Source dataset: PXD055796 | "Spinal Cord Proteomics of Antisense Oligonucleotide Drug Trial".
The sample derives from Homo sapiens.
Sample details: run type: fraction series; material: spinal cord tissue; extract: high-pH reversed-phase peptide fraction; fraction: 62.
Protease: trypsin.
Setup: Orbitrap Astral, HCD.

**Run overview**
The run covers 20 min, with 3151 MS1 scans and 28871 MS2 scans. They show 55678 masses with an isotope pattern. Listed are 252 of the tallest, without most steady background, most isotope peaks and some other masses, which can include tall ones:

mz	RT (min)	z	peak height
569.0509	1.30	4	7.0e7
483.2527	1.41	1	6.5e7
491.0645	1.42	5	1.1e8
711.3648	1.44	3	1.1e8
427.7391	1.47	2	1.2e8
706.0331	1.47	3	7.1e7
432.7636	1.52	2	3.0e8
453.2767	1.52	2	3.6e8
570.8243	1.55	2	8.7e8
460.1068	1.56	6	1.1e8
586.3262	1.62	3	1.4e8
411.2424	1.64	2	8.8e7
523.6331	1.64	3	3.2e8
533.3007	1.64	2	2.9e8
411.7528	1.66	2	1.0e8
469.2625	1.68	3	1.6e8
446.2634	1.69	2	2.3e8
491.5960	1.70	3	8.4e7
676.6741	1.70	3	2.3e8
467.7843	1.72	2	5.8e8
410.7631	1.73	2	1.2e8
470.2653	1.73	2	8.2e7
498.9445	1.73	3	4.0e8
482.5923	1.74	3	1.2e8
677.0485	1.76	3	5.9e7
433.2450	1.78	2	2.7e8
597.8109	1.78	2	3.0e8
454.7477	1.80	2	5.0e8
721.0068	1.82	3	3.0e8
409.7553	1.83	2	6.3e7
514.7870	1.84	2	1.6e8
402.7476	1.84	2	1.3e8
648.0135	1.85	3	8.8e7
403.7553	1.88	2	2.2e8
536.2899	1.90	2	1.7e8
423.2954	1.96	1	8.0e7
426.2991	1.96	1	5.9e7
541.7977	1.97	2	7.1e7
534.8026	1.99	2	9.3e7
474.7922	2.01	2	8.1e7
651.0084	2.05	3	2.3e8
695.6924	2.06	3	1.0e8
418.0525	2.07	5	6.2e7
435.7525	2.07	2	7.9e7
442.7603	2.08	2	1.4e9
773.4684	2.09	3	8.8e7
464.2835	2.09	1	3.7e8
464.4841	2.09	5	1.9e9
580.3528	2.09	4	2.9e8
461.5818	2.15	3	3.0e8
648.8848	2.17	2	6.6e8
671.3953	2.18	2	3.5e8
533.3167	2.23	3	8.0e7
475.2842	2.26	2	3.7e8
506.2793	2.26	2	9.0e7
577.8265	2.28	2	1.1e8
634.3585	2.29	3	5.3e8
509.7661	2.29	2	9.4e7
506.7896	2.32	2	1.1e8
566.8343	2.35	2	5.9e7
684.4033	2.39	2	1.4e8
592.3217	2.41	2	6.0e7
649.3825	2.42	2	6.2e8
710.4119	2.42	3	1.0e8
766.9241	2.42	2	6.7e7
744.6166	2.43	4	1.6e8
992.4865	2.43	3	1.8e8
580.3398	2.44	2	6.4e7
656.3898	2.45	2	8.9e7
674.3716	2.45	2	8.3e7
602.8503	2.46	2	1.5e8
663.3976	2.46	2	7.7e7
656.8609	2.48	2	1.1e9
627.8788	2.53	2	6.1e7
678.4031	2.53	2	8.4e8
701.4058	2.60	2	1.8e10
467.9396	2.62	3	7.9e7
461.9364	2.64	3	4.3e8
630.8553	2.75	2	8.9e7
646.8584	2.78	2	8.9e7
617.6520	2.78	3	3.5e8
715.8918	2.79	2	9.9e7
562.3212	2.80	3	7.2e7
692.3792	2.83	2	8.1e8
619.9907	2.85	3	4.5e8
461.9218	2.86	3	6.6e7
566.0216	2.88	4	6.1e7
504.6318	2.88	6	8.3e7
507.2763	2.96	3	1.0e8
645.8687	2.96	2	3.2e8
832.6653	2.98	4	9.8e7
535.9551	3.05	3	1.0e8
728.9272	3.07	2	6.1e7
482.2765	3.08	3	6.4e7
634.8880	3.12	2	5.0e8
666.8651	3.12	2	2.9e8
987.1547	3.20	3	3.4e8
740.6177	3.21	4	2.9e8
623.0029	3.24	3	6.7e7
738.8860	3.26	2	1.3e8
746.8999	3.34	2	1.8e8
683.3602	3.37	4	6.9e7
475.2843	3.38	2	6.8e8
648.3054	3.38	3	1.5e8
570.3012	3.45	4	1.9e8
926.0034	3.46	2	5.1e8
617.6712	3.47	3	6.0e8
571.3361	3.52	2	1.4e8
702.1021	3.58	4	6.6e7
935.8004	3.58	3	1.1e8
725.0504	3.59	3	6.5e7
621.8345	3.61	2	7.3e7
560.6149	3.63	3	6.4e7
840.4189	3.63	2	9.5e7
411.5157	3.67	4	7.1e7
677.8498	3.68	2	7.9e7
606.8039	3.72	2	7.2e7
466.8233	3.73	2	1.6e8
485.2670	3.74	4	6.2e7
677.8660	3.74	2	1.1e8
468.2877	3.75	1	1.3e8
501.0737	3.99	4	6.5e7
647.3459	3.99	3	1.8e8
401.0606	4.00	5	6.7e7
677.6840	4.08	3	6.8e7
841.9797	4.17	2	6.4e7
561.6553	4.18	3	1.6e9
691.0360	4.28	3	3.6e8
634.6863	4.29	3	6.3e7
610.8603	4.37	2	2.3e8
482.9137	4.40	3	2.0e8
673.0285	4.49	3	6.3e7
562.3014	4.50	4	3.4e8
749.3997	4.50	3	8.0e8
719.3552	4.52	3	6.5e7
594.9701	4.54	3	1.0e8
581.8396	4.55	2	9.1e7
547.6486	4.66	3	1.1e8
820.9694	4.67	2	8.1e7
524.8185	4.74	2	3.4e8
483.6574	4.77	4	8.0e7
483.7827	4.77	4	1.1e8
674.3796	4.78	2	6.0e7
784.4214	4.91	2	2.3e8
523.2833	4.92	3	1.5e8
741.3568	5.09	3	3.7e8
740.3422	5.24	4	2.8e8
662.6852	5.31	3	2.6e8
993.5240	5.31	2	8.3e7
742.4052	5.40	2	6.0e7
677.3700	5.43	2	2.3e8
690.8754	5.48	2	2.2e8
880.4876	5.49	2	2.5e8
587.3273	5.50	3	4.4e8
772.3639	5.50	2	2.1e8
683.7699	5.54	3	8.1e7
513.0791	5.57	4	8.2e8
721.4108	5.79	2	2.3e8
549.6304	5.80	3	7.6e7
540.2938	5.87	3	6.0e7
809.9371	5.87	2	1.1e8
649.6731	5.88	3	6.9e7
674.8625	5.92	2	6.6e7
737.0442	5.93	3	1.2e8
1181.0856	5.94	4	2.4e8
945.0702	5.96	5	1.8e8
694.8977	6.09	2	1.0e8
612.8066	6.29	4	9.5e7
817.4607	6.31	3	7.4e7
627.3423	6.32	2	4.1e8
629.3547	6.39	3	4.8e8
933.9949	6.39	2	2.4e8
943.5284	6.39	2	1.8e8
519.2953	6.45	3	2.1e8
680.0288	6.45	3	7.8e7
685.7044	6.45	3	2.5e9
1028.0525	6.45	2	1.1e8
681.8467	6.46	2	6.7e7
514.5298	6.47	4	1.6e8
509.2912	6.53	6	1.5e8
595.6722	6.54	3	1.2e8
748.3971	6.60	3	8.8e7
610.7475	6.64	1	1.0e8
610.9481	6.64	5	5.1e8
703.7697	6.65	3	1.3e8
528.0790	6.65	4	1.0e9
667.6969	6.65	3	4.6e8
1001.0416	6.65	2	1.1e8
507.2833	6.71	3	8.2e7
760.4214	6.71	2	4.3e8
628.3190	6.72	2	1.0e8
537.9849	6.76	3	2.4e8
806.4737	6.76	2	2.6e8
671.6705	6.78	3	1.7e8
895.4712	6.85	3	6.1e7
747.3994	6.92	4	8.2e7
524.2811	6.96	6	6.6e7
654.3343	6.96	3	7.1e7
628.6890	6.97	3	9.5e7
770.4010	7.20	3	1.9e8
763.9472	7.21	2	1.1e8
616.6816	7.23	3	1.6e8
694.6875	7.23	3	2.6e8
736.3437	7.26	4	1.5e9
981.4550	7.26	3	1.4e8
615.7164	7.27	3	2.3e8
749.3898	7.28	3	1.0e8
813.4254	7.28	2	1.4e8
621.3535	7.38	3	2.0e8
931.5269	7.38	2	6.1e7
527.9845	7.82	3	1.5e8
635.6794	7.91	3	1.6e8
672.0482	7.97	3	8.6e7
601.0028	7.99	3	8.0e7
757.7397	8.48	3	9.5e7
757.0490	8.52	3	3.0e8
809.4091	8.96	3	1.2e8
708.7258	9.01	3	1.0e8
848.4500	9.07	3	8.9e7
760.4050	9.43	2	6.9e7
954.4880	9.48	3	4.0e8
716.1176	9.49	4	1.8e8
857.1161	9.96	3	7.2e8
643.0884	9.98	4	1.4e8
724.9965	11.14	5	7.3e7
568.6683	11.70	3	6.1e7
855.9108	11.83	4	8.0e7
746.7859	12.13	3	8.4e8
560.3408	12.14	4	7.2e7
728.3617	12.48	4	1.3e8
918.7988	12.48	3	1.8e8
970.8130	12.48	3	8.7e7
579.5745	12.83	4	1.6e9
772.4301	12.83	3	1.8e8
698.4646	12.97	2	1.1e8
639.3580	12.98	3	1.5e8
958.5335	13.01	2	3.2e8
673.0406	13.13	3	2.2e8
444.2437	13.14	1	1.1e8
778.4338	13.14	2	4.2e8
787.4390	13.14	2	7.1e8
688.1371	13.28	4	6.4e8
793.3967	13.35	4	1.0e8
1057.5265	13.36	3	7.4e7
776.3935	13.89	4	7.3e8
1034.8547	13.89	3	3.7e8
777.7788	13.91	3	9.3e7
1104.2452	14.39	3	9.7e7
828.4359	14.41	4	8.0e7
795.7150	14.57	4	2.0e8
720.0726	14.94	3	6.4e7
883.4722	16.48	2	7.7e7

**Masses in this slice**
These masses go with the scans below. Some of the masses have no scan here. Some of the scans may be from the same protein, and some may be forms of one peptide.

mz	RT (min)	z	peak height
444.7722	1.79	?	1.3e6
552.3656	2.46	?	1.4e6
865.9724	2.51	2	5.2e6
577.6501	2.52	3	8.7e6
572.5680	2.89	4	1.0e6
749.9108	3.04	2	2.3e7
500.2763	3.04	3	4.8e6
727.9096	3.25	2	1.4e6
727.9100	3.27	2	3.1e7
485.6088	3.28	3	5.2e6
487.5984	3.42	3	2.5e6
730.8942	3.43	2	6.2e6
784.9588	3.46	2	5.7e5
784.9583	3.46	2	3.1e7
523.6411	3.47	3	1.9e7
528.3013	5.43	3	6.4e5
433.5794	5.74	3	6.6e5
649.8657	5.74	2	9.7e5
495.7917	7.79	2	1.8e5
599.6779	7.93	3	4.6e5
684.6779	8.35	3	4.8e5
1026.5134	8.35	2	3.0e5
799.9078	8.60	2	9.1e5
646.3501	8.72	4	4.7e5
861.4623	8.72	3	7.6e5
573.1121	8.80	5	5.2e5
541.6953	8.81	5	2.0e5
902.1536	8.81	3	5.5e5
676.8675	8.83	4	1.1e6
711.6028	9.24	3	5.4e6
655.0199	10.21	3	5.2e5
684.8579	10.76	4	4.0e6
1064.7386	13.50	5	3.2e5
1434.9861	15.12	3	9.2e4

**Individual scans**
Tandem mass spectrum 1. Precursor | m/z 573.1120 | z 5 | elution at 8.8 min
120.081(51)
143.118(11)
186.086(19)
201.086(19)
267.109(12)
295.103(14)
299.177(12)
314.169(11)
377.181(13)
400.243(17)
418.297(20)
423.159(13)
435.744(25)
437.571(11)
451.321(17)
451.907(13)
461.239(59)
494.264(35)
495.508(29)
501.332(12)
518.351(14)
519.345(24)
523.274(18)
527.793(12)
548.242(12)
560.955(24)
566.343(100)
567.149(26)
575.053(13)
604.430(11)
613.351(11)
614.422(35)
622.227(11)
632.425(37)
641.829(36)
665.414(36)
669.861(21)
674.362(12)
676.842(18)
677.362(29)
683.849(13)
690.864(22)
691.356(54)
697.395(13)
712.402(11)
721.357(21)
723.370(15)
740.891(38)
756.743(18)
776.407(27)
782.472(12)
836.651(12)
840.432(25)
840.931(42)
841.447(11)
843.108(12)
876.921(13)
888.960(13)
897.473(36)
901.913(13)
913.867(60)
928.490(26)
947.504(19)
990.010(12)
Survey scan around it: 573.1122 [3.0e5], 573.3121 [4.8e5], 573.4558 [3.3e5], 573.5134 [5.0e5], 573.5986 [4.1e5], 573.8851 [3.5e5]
Assignment: (+304.21)-R(+0.98)DRHPEEGVVAELQGFAVDK(+304.21) (60%) / (+304.21)-RDR(+0.98)HPEEGVVAELQGFAVDK(+304.21) (20%)
Source protein: CKLF-like MARVEL transmembrane domain-containing protein 5 (CMTM5, Q96DZ9), if the peptide is right
Peak labels (best match): y1 at 451.321; y2 at 566.343; y3 at 665.414; b4^2 at 435.744; b8^2 at 641.829; b9^2 at 691.356; b9^3 at 461.239; b10^2 at 740.891; b10^3 at 494.264; b11^2 at 776.407; b12^2 at 840.931; b12^3 at 560.955; b13^2 at 897.473; b15^2 at 990.010; b13-NH3^2 at 888.960; int QG at 186.086; int AE at 201.086; int AEL at 314.169; imm F at 120.081

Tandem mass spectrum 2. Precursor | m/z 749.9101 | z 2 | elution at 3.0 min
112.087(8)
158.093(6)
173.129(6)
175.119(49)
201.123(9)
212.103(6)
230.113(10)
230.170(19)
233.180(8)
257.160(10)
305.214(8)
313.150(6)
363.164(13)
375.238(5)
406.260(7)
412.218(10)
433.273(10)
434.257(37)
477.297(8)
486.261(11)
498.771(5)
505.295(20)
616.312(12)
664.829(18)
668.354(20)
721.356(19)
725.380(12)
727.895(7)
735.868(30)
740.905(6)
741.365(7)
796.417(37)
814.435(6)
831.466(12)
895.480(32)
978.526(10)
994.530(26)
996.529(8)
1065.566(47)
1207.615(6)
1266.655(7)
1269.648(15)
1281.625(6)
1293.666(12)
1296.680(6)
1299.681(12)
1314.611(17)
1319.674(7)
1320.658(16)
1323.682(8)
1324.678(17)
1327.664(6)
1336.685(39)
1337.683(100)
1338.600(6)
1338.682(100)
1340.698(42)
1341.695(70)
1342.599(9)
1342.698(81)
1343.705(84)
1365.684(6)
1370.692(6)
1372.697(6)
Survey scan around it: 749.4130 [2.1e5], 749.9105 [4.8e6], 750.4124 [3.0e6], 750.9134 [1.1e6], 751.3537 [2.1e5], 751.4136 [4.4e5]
Assignment: (+304.21)-EAYGAVTQTVR (99%)
Source protein: Phosphomevalonate kinase (PMVK, Q15126)
Peak labels: y1 at 175.119; y3 at 375.238; y8 at 831.466; y9 at 994.530; y10 at 1065.566; b1 at 434.257; b2 at 505.295; b3 at 668.354; b4 at 725.380; b5 at 796.417; b6 at 895.480; b7 at 996.529; y1-NH3 at 158.093; y2-NH3 at 257.160; y4-NH3 at 486.261; y8-NH3 at 814.435; b7-H2O at 978.526; b9-H2O at 1207.615; a1 at 406.260; a2 at 477.297; precursor-H2O^2 at 740.905; int AYGA at 363.164; imm R-NH3 at 112.087; tag ion at 305.214

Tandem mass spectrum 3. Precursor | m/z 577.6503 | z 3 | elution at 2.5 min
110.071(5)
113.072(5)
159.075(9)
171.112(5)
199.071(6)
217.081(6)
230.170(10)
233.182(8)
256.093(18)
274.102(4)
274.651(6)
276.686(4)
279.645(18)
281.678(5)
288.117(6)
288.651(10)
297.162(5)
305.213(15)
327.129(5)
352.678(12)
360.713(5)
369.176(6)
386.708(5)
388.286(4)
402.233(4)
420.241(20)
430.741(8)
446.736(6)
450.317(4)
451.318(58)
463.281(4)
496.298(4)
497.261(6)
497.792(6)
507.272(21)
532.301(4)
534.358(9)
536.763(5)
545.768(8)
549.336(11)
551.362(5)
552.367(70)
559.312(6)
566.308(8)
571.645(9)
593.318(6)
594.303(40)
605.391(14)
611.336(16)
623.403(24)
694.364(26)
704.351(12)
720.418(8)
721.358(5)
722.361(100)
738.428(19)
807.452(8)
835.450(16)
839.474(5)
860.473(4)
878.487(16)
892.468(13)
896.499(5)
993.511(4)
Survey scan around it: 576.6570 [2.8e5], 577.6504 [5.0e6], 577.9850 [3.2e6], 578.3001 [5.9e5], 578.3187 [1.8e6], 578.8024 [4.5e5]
Assignment: (+304.21)-DSSQLGTDATK(+304.21) (99%)
Source protein: Band 4.1-like protein 2 (EPB41L2, O43491)
Peak labels: y1 at 451.318; y2 at 552.367; y2^2 at 276.686; y3 at 623.403; y4 at 738.428; y5 at 839.474; y6 at 896.499; b1 at 420.241; b2 at 507.272; b3 at 594.303; b4 at 722.361; b5 at 835.450; b6 at 892.468; b7 at 993.511; y2-H2O at 534.358; y3-H2O at 605.391; y4-H2O at 720.418; y4-H2O^2 at 360.713; y6-H2O at 878.487; b4-H2O at 704.351; a3 at 566.308; a4 at 694.364; a5 at 807.452; precursor-H2O^3 at 571.645; int GT at 159.075; int LG at 171.112; int TD-H2O at 199.071; int TD at 217.081; int GTD-H2O at 256.093; int GTD at 274.102; int TDA at 288.117; tag ion at 305.213

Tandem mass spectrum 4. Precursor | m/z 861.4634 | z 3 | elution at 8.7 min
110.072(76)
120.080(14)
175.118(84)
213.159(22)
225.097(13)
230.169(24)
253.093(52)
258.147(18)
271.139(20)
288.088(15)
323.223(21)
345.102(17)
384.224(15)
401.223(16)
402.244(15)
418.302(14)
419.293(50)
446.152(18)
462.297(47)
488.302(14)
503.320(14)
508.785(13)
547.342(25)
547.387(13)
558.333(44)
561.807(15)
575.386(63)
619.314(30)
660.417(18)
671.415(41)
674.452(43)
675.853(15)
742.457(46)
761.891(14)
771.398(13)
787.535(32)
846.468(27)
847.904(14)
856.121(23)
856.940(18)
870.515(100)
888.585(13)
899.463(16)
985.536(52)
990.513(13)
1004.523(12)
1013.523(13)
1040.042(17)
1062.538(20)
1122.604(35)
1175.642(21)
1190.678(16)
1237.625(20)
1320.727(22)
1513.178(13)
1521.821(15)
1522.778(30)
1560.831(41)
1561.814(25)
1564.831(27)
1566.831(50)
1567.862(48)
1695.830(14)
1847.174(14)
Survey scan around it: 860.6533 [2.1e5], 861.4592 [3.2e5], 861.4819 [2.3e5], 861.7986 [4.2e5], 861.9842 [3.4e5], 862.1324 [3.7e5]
Assignment: (+304.21)-R(+0.98)IVITGDGDIDHDQALAQAIR (90%)
Source protein: Band 4.1-like protein 2 (EPB41L2, O43491)
Peak labels: y1 at 175.118; y5 at 558.333; y6 at 671.415; y7 at 742.457; y8 at 870.515; y9 at 985.536; y10 at 1122.604; y10^2 at 561.807; y11 at 1237.625; y11^2 at 619.314; y12^2 at 675.853; y14 at 1522.778; y14^2 at 761.891; y16^2 at 847.904; y19^2 at 1004.523; b1 at 462.297; b2 at 575.386; b3 at 674.452; b4 at 787.535; b5 at 888.585; b13^2 at 856.940; b13-NH3 at 1695.830; b17-NH3^2 at 1040.042; a2 at 547.387; int IV at 213.159; int DH-CO at 225.097; int DH at 253.093; int AQA at 271.139; int GDGD at 345.102; int QALA at 384.224; imm H at 110.072

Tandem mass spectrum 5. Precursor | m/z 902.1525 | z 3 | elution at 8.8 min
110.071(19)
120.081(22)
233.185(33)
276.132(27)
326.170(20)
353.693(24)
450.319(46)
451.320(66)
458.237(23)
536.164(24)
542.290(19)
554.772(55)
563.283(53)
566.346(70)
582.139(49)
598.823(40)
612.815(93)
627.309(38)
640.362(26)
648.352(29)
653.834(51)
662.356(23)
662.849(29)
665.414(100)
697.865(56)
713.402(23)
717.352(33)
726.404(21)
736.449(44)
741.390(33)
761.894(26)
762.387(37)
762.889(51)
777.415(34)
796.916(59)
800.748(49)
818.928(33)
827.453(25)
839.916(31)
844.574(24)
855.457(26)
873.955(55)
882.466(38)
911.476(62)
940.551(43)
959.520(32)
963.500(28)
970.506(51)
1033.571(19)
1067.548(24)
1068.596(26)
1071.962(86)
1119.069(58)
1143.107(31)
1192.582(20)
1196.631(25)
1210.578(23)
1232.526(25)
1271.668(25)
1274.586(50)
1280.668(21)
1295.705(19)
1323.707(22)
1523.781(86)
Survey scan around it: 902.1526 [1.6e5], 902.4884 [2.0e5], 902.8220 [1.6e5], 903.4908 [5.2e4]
Assignment: (+304.21)-DRHPEEGVVAELQGFAVDK(+304.21) (99%)
Source protein: CKLF-like MARVEL transmembrane domain-containing protein 5 (CMTM5, Q96DZ9)
Peak labels: y1 at 451.320; y2 at 566.346; y3 at 665.414; y4 at 736.449; y6 at 940.551; y7 at 1068.596; y18^2 at 1143.107; b3 at 713.402; b7^2 at 563.283; b8^2 at 612.815; b9 at 1323.707; b9^2 at 662.356; b10^2 at 697.865; b11 at 1523.781; b11^2 at 762.387; b12^2 at 818.928; b14^2 at 911.476; b7-NH3^2 at 554.772; b9-NH3^2 at 653.834; b13-H2O^2 at 873.955; b18-NH3^2 at 1119.069; a9 at 1295.705; int GFA at 276.132; imm H at 110.071; imm F at 120.081; b11^2 isotope at 762.889

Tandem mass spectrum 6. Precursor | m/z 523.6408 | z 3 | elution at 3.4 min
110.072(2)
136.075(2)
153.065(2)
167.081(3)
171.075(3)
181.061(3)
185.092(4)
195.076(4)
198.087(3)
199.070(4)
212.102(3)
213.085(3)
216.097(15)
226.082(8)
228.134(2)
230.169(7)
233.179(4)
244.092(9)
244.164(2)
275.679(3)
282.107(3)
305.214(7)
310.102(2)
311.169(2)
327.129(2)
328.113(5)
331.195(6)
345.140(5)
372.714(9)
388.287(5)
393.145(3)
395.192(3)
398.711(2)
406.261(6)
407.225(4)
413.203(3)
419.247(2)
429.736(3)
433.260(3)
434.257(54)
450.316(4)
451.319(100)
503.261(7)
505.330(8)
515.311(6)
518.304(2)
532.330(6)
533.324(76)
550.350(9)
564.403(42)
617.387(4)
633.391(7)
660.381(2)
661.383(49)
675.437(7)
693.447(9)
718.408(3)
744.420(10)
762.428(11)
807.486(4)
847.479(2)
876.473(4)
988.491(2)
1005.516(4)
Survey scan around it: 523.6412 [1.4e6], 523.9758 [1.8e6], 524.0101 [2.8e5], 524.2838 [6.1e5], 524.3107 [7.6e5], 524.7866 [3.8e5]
Assignment: (+304.21)-EVQTNELK(+304.21) (99%)
Source protein: Band 4.1-like protein 2 (EPB41L2, O43491)
Peak labels: y1 at 451.319; y2 at 564.403; y3 at 693.447; y4 at 807.486; b1 at 434.257; b2 at 533.324; b3 at 661.383; b4 at 762.428; b5 at 876.473; b6 at 1005.516; y3-H2O at 675.437; b2-H2O at 515.311; b4-H2O at 744.420; b6-NH3 at 988.491; a1 at 406.261; a2 at 505.330; a3 at 633.391; int TN-H2O at 198.087; int TN at 216.097; int NE-H2O at 226.082; int VQ at 228.134; int NE at 244.092; int TNE-H2O at 327.129; int TNE at 345.140; tag ion at 305.214

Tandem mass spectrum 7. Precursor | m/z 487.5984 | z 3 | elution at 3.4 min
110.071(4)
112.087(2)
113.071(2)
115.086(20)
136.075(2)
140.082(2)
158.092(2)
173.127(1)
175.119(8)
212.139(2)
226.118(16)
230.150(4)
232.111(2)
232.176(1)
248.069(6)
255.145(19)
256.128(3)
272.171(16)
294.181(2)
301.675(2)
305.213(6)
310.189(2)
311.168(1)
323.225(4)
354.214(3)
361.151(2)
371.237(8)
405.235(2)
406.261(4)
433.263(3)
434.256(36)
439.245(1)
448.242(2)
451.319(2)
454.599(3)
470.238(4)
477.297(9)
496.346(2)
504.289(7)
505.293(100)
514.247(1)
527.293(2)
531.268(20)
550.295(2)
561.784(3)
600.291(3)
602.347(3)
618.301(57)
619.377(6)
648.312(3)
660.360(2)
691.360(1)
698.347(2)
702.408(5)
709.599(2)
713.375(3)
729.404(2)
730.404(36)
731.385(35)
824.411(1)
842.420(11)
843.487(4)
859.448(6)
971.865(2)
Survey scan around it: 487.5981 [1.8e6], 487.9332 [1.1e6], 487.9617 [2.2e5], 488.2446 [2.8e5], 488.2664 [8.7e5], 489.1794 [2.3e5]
Assignment: (+304.21)-EAPQISC(+57.02)VPR (99%)
Source protein: Brevican core protein (BCAN, Q96GW7)
Peak labels: y1 at 175.119; y2 at 272.171; y3 at 371.237; y4 at 531.268; y5 at 618.301; y6 at 731.385; y7 at 859.448; b1 at 434.256; b2 at 505.293; b3 at 602.347; b4 at 730.404; b5 at 843.487; y1-NH3 at 158.092; y2-NH3 at 255.145; y3-NH3 at 354.214; y4-NH3 at 514.247; y5-H2O at 600.291; y7-NH3 at 842.420; y8-NH3^2 at 470.238; b4-NH3 at 713.375; a1 at 406.261; a2 at 477.297; a4 at 702.408; int PQ at 226.118; int SC(+57.02) at 248.069; int ISC(+57.02) at 361.151; imm R-NH3 at 112.087; tag ion at 305.213

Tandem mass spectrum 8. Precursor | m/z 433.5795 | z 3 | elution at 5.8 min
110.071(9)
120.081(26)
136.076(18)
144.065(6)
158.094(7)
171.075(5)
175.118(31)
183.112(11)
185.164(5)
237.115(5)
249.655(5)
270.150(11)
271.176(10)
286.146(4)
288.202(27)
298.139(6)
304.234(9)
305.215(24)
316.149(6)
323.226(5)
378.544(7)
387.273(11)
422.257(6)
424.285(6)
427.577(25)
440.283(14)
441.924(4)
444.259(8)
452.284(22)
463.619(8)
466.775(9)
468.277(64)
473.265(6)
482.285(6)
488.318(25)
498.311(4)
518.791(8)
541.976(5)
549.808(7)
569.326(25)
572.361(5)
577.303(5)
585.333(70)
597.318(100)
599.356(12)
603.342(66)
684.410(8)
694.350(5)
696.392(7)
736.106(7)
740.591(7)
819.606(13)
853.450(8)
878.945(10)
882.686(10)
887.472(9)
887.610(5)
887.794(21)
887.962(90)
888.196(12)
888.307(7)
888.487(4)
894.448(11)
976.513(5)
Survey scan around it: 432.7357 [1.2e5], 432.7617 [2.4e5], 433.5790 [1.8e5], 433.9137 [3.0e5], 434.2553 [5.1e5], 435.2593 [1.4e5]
Assignment: (+304.21)-YEVDTVLR (99%)
Source protein: Brevican core protein (BCAN, Q96GW7)
Peak labels: y1 at 175.118; y2 at 288.202; y3 at 387.273; y4 at 488.318; y5 at 603.342; b1 at 468.277; b2 at 597.318; b3 at 696.392; y1-NH3 at 158.094; y2-NH3 at 271.176; y5-H2O at 585.333; b5-H2O at 894.448; a1 at 440.283; a2 at 569.326; precursor-H2O^3 at 427.577; int VDT-H2O at 298.139; int VDT at 316.149; imm Y at 136.076; tag ion at 305.215

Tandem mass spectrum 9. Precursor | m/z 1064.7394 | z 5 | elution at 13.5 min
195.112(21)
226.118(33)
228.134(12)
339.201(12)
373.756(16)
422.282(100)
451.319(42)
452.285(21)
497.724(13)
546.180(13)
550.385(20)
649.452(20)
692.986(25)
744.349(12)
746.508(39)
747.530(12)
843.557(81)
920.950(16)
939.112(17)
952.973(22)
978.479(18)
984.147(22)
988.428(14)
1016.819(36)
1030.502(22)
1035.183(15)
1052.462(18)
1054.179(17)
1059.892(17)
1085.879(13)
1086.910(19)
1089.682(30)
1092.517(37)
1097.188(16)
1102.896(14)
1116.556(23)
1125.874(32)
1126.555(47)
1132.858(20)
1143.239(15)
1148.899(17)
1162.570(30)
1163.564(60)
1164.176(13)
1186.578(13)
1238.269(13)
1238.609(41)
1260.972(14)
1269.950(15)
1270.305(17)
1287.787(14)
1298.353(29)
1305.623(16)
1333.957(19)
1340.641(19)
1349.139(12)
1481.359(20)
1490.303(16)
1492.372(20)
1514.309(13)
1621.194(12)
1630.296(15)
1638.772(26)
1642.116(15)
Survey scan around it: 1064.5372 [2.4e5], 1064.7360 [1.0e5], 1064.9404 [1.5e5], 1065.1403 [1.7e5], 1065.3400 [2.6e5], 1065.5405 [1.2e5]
Assignment: (+304.21)-QDMGEEAEEEPQK(+304.21)VN(+0.98)GEVSHVDIDVLPQIIC(+57.02)C(+57.02)SEPPVVK(+304.21) selected as M+2 (55%)
Source protein: Band 4.1-like protein 2 (EPB41L2, O43491), if the peptide is right
Peak labels: y1 at 451.319; y2 at 550.385; y3 at 649.452; y4 at 746.508; y4^2 at 373.756; y5 at 843.557; y5^2 at 422.282; b15^2 at 1162.570; b23^3 at 1054.179; b24^3 at 1092.517; b28^3 at 1238.269; b34^3 at 1492.372; int LPQ at 339.201; int LPQI at 452.285; b28^3 isotope at 1238.609

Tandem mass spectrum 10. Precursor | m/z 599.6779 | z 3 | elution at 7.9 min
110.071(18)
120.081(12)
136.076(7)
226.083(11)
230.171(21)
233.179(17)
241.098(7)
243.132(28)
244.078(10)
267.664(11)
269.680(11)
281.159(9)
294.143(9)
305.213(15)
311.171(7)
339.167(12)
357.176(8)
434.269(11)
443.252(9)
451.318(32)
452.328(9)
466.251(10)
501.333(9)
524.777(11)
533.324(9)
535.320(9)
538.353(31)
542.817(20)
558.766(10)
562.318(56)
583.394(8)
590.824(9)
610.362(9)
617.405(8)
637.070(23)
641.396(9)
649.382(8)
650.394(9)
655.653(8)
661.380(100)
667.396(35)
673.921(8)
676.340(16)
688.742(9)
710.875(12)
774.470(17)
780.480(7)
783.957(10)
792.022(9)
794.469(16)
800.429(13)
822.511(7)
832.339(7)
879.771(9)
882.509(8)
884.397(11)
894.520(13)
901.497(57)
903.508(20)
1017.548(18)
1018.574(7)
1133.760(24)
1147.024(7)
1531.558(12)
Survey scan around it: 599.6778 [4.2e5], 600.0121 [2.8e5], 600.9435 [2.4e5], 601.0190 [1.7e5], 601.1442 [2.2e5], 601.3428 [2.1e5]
Assignment: (+304.21)-EQVLENLESK(+304.21) (99%)
Source protein: Thiosulfate sulfurtransferase (TST, Q16762)
Peak labels: y1 at 451.318; y2 at 538.353; y2^2 at 269.680; y3 at 667.396; y4 at 780.480; y5 at 894.520; b2 at 562.318; b3 at 661.380; b4 at 774.470; b5 at 903.508; b6 at 1017.548; y3-H2O at 649.382; int LEN-H2O at 339.167; int LEN at 357.176; tag ion at 305.213

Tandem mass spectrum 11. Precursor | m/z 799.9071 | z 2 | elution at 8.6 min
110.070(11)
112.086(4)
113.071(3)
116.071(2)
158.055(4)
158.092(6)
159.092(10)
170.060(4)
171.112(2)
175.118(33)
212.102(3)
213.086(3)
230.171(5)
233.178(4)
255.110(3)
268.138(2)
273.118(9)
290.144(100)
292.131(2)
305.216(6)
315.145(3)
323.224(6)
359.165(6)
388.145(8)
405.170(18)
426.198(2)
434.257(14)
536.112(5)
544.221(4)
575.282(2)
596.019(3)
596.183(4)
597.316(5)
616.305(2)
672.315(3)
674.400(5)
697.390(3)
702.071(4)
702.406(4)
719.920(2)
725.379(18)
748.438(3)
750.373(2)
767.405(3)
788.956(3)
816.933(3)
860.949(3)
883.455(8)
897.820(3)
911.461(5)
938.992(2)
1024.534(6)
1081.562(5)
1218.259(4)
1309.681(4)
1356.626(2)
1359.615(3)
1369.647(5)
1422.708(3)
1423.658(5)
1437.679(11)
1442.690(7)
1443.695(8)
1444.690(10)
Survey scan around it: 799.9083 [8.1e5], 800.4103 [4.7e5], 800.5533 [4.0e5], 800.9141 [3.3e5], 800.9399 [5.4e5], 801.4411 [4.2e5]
Assignment: (+304.21)-EYQWIGLN(+0.98)DR (99%)
Source protein: Brevican core protein (BCAN, Q96GW7)
Peak labels: y1 at 175.118; y2 at 290.144; y3 at 405.170; y5 at 575.282; b1 at 434.257; b2 at 597.316; b3 at 725.379; b4 at 911.461; b5 at 1024.534; b6 at 1081.562; b8 at 1309.681; y1-NH3 at 158.092; y2-NH3 at 273.118; y3-NH3 at 388.145; a3 at 697.390; int IG at 171.112; int YQ at 292.131; int QW at 315.145; imm R-NH3 at 112.086; imm W at 159.092; tag ion at 305.216

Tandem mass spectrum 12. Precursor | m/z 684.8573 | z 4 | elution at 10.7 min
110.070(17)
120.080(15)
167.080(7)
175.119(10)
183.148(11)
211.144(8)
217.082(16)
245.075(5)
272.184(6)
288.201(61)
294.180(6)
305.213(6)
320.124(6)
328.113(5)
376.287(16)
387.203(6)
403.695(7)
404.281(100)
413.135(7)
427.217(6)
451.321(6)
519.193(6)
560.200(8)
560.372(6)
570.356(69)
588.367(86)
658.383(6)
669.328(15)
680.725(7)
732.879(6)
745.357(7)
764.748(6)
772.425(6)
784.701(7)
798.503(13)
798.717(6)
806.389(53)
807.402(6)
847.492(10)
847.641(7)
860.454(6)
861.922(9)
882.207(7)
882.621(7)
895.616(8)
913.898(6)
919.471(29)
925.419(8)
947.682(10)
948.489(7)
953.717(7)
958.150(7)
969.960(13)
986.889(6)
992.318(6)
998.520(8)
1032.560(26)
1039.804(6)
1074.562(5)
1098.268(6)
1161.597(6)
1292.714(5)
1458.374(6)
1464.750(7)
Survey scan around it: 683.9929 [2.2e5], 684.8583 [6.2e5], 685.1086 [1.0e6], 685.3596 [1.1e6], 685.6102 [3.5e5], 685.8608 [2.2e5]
Assignment: (+304.21)-VPSPLTDEEGDFILIHHEDLR (99%)
Source protein: Coiled-coil and C2 domain-containing protein 1B (CC2D1B, Q5T0F9)
Peak labels: y1 at 175.119; y2 at 288.201; y5 at 669.328; y6 at 806.389; y6^2 at 403.695; y7 at 919.471; y8 at 1032.560; y10 at 1292.714; y12 at 1464.750; y12^2 at 732.879; y14^2 at 861.922; y16^2 at 969.960; b1 at 404.281; b3 at 588.367; b5 at 798.503; b3-H2O at 570.356; a1 at 376.287; a3 at 560.372; int PL-CO at 183.148; int PL at 211.144; int TD at 217.082; int DE at 245.075; int GDF at 320.124; int PLTD at 427.217; int HHED at 519.193; imm H at 110.070; imm F at 120.080; tag ion at 305.213

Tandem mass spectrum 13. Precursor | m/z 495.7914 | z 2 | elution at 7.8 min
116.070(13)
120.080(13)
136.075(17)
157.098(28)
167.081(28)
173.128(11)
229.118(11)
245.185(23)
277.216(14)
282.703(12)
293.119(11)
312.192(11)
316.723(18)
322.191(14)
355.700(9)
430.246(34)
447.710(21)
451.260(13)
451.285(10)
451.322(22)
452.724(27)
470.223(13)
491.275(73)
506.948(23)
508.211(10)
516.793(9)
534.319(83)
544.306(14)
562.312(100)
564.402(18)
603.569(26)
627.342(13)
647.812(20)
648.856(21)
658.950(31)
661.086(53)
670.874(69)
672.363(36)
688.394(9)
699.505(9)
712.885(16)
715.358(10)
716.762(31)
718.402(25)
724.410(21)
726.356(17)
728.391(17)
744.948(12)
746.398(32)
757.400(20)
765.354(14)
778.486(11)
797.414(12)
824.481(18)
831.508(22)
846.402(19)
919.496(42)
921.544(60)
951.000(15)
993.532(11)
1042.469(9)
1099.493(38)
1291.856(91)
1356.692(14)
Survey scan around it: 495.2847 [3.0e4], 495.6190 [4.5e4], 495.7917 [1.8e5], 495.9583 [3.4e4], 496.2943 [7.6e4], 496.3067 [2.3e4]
Assignment: (+304.21)-EGAPSLL (75%)
Source protein: Brevican core protein (BCAN, Q96GW7) (or a close relative), if the peptide is right
Peak labels: y2 at 245.185; b2 at 491.275; b3 at 562.312; b5 at 746.398; b3-H2O at 544.306; b5-H2O at 728.391; a3 at 534.319; a5 at 718.402

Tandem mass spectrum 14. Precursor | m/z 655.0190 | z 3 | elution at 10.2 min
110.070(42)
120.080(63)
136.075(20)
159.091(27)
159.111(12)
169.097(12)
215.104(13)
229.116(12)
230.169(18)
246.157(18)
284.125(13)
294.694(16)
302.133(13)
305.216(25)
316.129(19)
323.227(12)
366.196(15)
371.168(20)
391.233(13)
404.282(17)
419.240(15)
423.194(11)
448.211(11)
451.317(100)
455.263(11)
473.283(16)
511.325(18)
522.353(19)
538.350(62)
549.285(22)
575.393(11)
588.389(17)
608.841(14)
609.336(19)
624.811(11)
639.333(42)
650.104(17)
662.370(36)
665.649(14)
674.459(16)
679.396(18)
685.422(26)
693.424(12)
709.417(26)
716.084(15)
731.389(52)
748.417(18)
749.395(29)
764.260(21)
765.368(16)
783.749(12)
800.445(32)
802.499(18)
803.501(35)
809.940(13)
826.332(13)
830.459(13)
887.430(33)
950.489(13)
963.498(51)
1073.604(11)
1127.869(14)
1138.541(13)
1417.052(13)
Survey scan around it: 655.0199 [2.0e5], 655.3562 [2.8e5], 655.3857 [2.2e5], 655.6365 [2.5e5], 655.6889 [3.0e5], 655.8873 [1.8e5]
Assignment: (+304.21)-DEISVDSLDFSK(+304.21) (99%)
Source protein: Serine/threonine-protein phosphatase 2A 55 kDa regulatory subunit B beta isoform (PPP2R2B, Q00005)
Peak labels: y1 at 451.317; y2 at 538.350; y3 at 685.422; y4 at 800.445; b2 at 549.285; b3 at 662.370; b4 at 749.395; b6 at 963.498; b4-H2O at 731.389; b5-H2O at 830.459; int SVD-H2O at 284.125; int SVD at 302.133; imm F at 120.080; tag ion at 305.216

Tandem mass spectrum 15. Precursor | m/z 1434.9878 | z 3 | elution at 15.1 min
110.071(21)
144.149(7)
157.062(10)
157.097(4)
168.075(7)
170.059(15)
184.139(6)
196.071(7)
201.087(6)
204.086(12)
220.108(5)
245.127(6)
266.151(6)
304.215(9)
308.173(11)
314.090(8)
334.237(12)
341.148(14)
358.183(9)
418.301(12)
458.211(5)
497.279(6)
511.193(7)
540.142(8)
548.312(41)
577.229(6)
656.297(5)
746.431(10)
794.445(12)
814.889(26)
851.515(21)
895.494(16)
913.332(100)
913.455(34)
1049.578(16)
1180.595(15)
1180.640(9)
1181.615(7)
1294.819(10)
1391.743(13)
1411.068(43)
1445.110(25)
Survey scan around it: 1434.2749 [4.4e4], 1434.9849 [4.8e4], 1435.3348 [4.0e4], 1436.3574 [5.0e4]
Assignment: (+304.21)-GWVFTPGVDDAESEC(+57.02)GLDNFGDFDWVIENHGVEQR selected as M+2 (60%)
Source protein: Phosphomevalonate kinase (PMVK, Q15126), if the peptide is right
Peak labels: y10 at 1180.595; y13^2 at 814.889; b2 at 548.312; b4 at 794.445; b5 at 895.494; b7 at 1049.578; a1 at 334.237; imm H at 110.071

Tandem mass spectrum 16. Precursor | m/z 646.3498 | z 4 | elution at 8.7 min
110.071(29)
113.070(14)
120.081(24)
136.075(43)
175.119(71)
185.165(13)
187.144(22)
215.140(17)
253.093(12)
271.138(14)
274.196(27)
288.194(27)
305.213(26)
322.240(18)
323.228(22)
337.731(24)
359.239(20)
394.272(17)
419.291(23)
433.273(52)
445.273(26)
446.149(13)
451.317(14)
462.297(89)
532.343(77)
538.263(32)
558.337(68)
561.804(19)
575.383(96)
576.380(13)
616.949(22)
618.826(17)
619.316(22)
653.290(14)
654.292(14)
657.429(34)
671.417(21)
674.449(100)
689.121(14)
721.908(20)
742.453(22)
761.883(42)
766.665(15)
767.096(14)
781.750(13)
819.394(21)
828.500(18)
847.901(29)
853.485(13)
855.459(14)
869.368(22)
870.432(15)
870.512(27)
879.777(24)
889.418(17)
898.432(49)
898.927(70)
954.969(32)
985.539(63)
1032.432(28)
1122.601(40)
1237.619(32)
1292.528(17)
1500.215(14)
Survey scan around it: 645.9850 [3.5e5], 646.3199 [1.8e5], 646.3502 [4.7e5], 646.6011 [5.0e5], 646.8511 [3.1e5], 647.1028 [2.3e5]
Same neutral mass as scan 4, in a different charge state and at about the same time. Shared peaks include scan 4's y8, y9, y10, y10^2, y11, y11^2, y14^2 and y16^2.
Assignment: (+304.21)-R(+0.98)IVITGDGDIDHDQALAQAIR (90%)
Source protein: Band 4.1-like protein 2 (EPB41L2, O43491)
Peak labels: y1 at 175.119; y3 at 359.239; y5 at 558.337; y6 at 671.417; y7 at 742.453; y8 at 870.512; y9 at 985.539; y10 at 1122.601; y10^2 at 561.804; y11 at 1237.619; y11^2 at 619.316; y14^2 at 761.883; y15^2 at 819.394; y16^2 at 847.901; y17^2 at 898.432; y18^2 at 954.969; b1 at 462.297; b2 at 575.383; b2^2 at 288.194; b3 at 674.449; b3^2 at 337.731; b4^2 at 394.272; y8-NH3 at 853.485; y17-H2O^2 at 889.418; b3-NH3 at 657.429; int IT-CO at 187.144; int IT at 215.140; int DH at 253.093; int AQA at 271.138; imm H at 110.071; tag ion at 305.213; y17^2 isotope at 898.927

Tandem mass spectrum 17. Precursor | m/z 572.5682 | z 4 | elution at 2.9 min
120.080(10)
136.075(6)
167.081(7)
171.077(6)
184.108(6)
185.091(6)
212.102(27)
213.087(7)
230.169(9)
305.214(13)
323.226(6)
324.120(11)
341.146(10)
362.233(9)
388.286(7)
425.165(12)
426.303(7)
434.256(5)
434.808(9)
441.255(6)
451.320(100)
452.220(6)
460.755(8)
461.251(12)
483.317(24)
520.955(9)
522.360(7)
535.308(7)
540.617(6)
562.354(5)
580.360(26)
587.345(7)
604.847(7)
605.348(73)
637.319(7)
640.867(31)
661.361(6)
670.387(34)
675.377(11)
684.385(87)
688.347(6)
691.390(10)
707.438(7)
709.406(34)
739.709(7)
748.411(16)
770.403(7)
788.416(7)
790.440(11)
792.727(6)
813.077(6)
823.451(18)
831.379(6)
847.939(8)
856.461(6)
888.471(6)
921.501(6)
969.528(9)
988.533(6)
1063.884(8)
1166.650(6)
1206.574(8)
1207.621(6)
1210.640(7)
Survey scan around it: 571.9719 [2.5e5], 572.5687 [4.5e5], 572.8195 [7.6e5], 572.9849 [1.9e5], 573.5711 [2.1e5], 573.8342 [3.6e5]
Assignment: (+304.21)-K(+304.21)LDEDASPNEEK(+304.21) (99%)
Source protein: Kinesin light chain 2 (KLC2, Q9H0B6)
Peak labels: y1 at 451.320; y2 at 580.360; y3 at 709.406; y4 at 823.451; y5^2 at 460.755; b3^2 at 483.317; b5^2 at 605.348; b6^2 at 640.867; b7^2 at 684.385; y2-H2O at 562.354; y3-H2O at 691.390; b7-H2O^2 at 675.377; int SP-H2O at 167.081; int PN-CO at 184.108; int SP at 185.091; int PN at 212.102; int PNE at 341.146; tag ion at 305.214

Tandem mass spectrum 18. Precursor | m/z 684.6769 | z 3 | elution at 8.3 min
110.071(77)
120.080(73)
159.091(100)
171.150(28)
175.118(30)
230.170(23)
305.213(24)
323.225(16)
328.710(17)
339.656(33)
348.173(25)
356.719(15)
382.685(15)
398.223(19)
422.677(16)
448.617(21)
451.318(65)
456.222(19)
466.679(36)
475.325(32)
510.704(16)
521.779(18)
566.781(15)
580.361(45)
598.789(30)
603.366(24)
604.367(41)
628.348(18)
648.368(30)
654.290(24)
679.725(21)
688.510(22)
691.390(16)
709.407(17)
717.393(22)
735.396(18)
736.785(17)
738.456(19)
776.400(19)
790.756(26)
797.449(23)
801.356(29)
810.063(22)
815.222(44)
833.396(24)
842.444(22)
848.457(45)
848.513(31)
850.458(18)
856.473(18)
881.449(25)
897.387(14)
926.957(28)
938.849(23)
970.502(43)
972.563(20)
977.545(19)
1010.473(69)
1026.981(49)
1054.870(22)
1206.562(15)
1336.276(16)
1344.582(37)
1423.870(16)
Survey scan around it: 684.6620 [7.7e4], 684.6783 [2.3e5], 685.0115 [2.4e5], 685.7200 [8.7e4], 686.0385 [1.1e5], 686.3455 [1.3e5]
Assignment: (+304.21)-M(+15.99)NESDIWFEEK(+304.21) (99%)
Source protein: Sorting nexin-1 (SNX1, Q13596)
Peak labels: y1 at 451.318; y2 at 580.361; y3 at 709.407; y4 at 856.473; y5^2 at 521.779; b5 at 897.387; b6 at 1010.473; y3-H2O at 691.390; b5-CH4SO at 833.396; imm F at 120.080; imm W at 159.091; tag ion at 305.213

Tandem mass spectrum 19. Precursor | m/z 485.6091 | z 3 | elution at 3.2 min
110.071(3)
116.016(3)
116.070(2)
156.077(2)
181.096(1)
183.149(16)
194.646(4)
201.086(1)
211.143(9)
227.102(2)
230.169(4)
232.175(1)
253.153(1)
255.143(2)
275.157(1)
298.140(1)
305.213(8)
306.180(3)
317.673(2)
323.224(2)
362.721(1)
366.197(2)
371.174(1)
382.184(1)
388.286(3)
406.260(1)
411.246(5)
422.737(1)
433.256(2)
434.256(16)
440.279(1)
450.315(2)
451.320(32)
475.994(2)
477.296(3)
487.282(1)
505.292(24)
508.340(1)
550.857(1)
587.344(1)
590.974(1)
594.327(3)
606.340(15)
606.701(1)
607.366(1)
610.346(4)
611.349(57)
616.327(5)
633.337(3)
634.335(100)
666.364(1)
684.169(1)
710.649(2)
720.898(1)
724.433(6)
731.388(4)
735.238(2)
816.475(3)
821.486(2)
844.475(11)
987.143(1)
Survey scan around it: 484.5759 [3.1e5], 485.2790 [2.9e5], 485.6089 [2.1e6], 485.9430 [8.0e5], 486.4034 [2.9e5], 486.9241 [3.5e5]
Assignment: (+304.21)-EAEPLC(+57.02)K(+304.21) (99%)
Source protein: Kinesin light chain 2 (KLC2, Q9H0B6) (or a close relative)
Peak labels: y1 at 451.320; y2 at 611.349; y2^2 at 306.180; y3 at 724.433; y3^2 at 362.721; y4 at 821.486; y4^2 at 411.246; b1 at 434.256; b2 at 505.292; b3 at 634.335; b4 at 731.388; b5 at 844.475; y2-NH3 at 594.327; b2-H2O at 487.282; b3-H2O at 616.327; a1 at 406.260; a2 at 477.296; a3 at 606.340; a5 at 816.475; int PL-CO at 183.149; int AE at 201.086; int PL at 211.143; int EP at 227.102; int AEP at 298.140; int PLC(+57.02) at 371.174; tag ion at 305.213

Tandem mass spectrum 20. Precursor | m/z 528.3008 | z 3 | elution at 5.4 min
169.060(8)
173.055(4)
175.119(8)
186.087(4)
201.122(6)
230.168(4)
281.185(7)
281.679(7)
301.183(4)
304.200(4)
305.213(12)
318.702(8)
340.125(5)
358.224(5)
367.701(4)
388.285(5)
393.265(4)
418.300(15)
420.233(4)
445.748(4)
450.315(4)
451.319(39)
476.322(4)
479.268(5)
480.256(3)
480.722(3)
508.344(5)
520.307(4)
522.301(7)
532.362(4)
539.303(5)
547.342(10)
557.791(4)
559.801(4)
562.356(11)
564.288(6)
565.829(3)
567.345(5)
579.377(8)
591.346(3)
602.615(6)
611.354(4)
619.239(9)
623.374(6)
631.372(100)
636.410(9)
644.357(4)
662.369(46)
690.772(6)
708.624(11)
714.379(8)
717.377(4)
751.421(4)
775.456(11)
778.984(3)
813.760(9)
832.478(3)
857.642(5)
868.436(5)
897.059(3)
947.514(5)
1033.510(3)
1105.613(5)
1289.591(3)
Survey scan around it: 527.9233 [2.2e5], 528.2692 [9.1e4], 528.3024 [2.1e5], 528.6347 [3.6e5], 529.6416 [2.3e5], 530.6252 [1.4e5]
Assignment: (+304.21)-LEDLGDGQK(+304.21) (99%)
Source protein: Plastin-3 (PLS3, P13797)
Peak labels: y1 at 451.319; y2 at 579.377; y3 at 636.410; y3^2 at 318.702; y4 at 751.421; b1 at 418.300; b2 at 547.342; b3 at 662.369; b4 at 775.456; b5 at 832.478; b6 at 947.514; y2-NH3 at 562.356; y2-NH3^2 at 281.679; y4-NH3^2 at 367.701; b3-H2O at 644.357; precursor-H2O^3 at 522.301; tag ion at 305.213

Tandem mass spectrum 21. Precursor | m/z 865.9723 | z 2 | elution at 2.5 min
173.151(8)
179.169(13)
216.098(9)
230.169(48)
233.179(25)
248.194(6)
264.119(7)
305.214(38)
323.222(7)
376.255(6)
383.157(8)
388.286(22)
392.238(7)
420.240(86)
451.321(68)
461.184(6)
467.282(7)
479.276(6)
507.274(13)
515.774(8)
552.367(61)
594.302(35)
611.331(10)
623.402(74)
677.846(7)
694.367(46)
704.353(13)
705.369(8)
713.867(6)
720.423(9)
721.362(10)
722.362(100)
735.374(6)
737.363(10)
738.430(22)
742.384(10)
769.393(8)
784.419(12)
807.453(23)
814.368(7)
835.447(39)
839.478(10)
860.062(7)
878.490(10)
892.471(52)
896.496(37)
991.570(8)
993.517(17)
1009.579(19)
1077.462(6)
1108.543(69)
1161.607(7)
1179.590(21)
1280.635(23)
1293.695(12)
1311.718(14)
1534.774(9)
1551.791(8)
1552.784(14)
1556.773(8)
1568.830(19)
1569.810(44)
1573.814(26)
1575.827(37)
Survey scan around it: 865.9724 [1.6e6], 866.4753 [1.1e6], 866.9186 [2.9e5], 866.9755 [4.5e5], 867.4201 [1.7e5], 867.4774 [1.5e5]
The same neutral mass as scan 3, at another charge and at about the same time. Recurring here: that scan's b6, b7, y1, y2, y3, y4, y5 and y6.
Assignment: (+304.21)-DSSQLGTDATK(+304.21) (99%)
Source protein: Band 4.1-like protein 2 (EPB41L2, O43491)
Peak labels: y1 at 451.321; y2 at 552.367; y3 at 623.402; y4 at 738.430; y5 at 839.478; y6 at 896.496; y7 at 1009.579; y10 at 1311.718; b1 at 420.240; b2 at 507.274; b3 at 594.302; b4 at 722.362; b5 at 835.447; b6 at 892.471; b7 at 993.517; b8 at 1108.543; b9 at 1179.590; b10 at 1280.635; y4-H2O at 720.423; y6-H2O at 878.490; y7-H2O at 991.570; y10-H2O at 1293.695; b4-H2O at 704.353; a2 at 479.276; a4 at 694.367; a5 at 807.453; int SQ at 216.098; tag ion at 305.214

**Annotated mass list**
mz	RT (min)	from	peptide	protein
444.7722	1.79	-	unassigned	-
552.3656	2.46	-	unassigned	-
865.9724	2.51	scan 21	(+304.21)-DSSQLGTDATK(+304.21)	EPB41L2
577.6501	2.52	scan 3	(+304.21)-DSSQLGTDATK(+304.21)	EPB41L2
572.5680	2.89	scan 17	(+304.21)-K(+304.21)LDEDASPNEEK(+304.21)	KLC2
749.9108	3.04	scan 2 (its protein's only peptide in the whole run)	(+304.21)-EAYGAVTQTVR	PMVK (rests on one peptide)
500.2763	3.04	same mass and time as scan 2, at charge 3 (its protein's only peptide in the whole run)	(+304.21)-EAYGAVTQTVR	PMVK (rests on one peptide)
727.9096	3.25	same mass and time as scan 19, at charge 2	(+304.21)-EAEPLC(+57.02)K(+304.21)	KLC2 (or a close relative)
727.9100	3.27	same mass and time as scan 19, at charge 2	(+304.21)-EAEPLC(+57.02)K(+304.21)	KLC2 (or a close relative)
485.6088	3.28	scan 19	(+304.21)-EAEPLC(+57.02)K(+304.21)	KLC2 (or a close relative)
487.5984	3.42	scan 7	(+304.21)-EAPQISC(+57.02)VPR	BCAN
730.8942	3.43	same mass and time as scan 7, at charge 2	(+304.21)-EAPQISC(+57.02)VPR	BCAN
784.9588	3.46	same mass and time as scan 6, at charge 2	(+304.21)-EVQTNELK(+304.21)	EPB41L2
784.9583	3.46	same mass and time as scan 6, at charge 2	(+304.21)-EVQTNELK(+304.21)	EPB41L2
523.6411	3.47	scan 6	(+304.21)-EVQTNELK(+304.21)	EPB41L2
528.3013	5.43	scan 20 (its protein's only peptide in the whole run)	(+304.21)-LEDLGDGQK(+304.21)	PLS3 (rests on one peptide)
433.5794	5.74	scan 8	(+304.21)-YEVDTVLR	BCAN
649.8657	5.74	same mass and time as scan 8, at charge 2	(+304.21)-YEVDTVLR	BCAN
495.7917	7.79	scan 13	(+304.21)-EGAPSLL (uncertain)	BCAN (or a close relative), if the peptide is right
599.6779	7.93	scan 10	(+304.21)-EQVLENLESK(+304.21)	TST
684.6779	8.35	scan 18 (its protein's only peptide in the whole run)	(+304.21)-M(+15.99)NESDIWFEEK(+304.21)	SNX1 (rests on one peptide)
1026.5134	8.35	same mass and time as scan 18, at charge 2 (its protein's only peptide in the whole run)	(+304.21)-M(+15.99)NESDIWFEEK(+304.21)	SNX1 (rests on one peptide)
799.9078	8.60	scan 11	(+304.21)-EYQWIGLN(+0.98)DR	BCAN
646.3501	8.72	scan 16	(+304.21)-R(+0.98)IVITGDGDIDHDQALAQAIR	EPB41L2
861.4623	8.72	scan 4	(+304.21)-R(+0.98)IVITGDGDIDHDQALAQAIR	EPB41L2
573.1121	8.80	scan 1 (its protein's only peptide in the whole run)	(+304.21)-R(+0.98)DRHPEEGVVAELQGFAVDK(+304.21) (uncertain)	CMTM5, if the peptide is right (rests on one peptide)
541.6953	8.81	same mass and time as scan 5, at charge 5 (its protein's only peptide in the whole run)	(+304.21)-DRHPEEGVVAELQGFAVDK(+304.21)	CMTM5 (rests on one peptide)
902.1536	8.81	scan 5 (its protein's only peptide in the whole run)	(+304.21)-DRHPEEGVVAELQGFAVDK(+304.21)	CMTM5 (rests on one peptide)
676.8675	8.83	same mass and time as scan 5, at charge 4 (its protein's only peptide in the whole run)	(+304.21)-DRHPEEGVVAELQGFAVDK(+304.21)	CMTM5 (rests on one peptide)
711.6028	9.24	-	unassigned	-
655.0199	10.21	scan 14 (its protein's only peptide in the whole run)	(+304.21)-DEISVDSLDFSK(+304.21)	PPP2R2B (rests on one peptide)
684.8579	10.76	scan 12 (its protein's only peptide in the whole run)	(+304.21)-VPSPLTDEEGDFILIHHEDLR	CC2D1B (rests on one peptide)
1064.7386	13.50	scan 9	(+304.21)-QDMGEEAEEEPQK(+304.21)VN(+0.98)GEVSHVDIDVLPQIIC(+57.02)C(+57.02)SEPPVVK(+304.21) selected as M+2 (uncertain)	EPB41L2, if the peptide is right
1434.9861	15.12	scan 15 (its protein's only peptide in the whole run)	(+304.21)-GWVFTPGVDDAESEC(+57.02)GLDNFGDFDWVIENHGVEQR selected as M+2 (uncertain)	PMVK, if the peptide is right (rests on one peptide)

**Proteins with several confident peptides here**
- Scans 3, 4, 6, 16 and 21: 3 peptides of Band 4.1-like protein 2 (EPB41L2, O43491). These scans cover residues 14-24, 196-203 and 957-977 of its 1005 residues. Scan 9 may belong here too.
- Scans 7, 8 and 11: 3 peptides of Brevican core protein (BCAN, Q96GW7). These scans cover residues 741-750, 834-841 and 865-874 of its 911 residues. Scan 13 may belong here too.
- Scans 17 and 19: 2 peptides of Kinesin light chain 2 (KLC2, Q9H0B6). These scans cover residues 145-156 and 300-306 of its 622 residues. 1 of the peptides could also come from a close relative.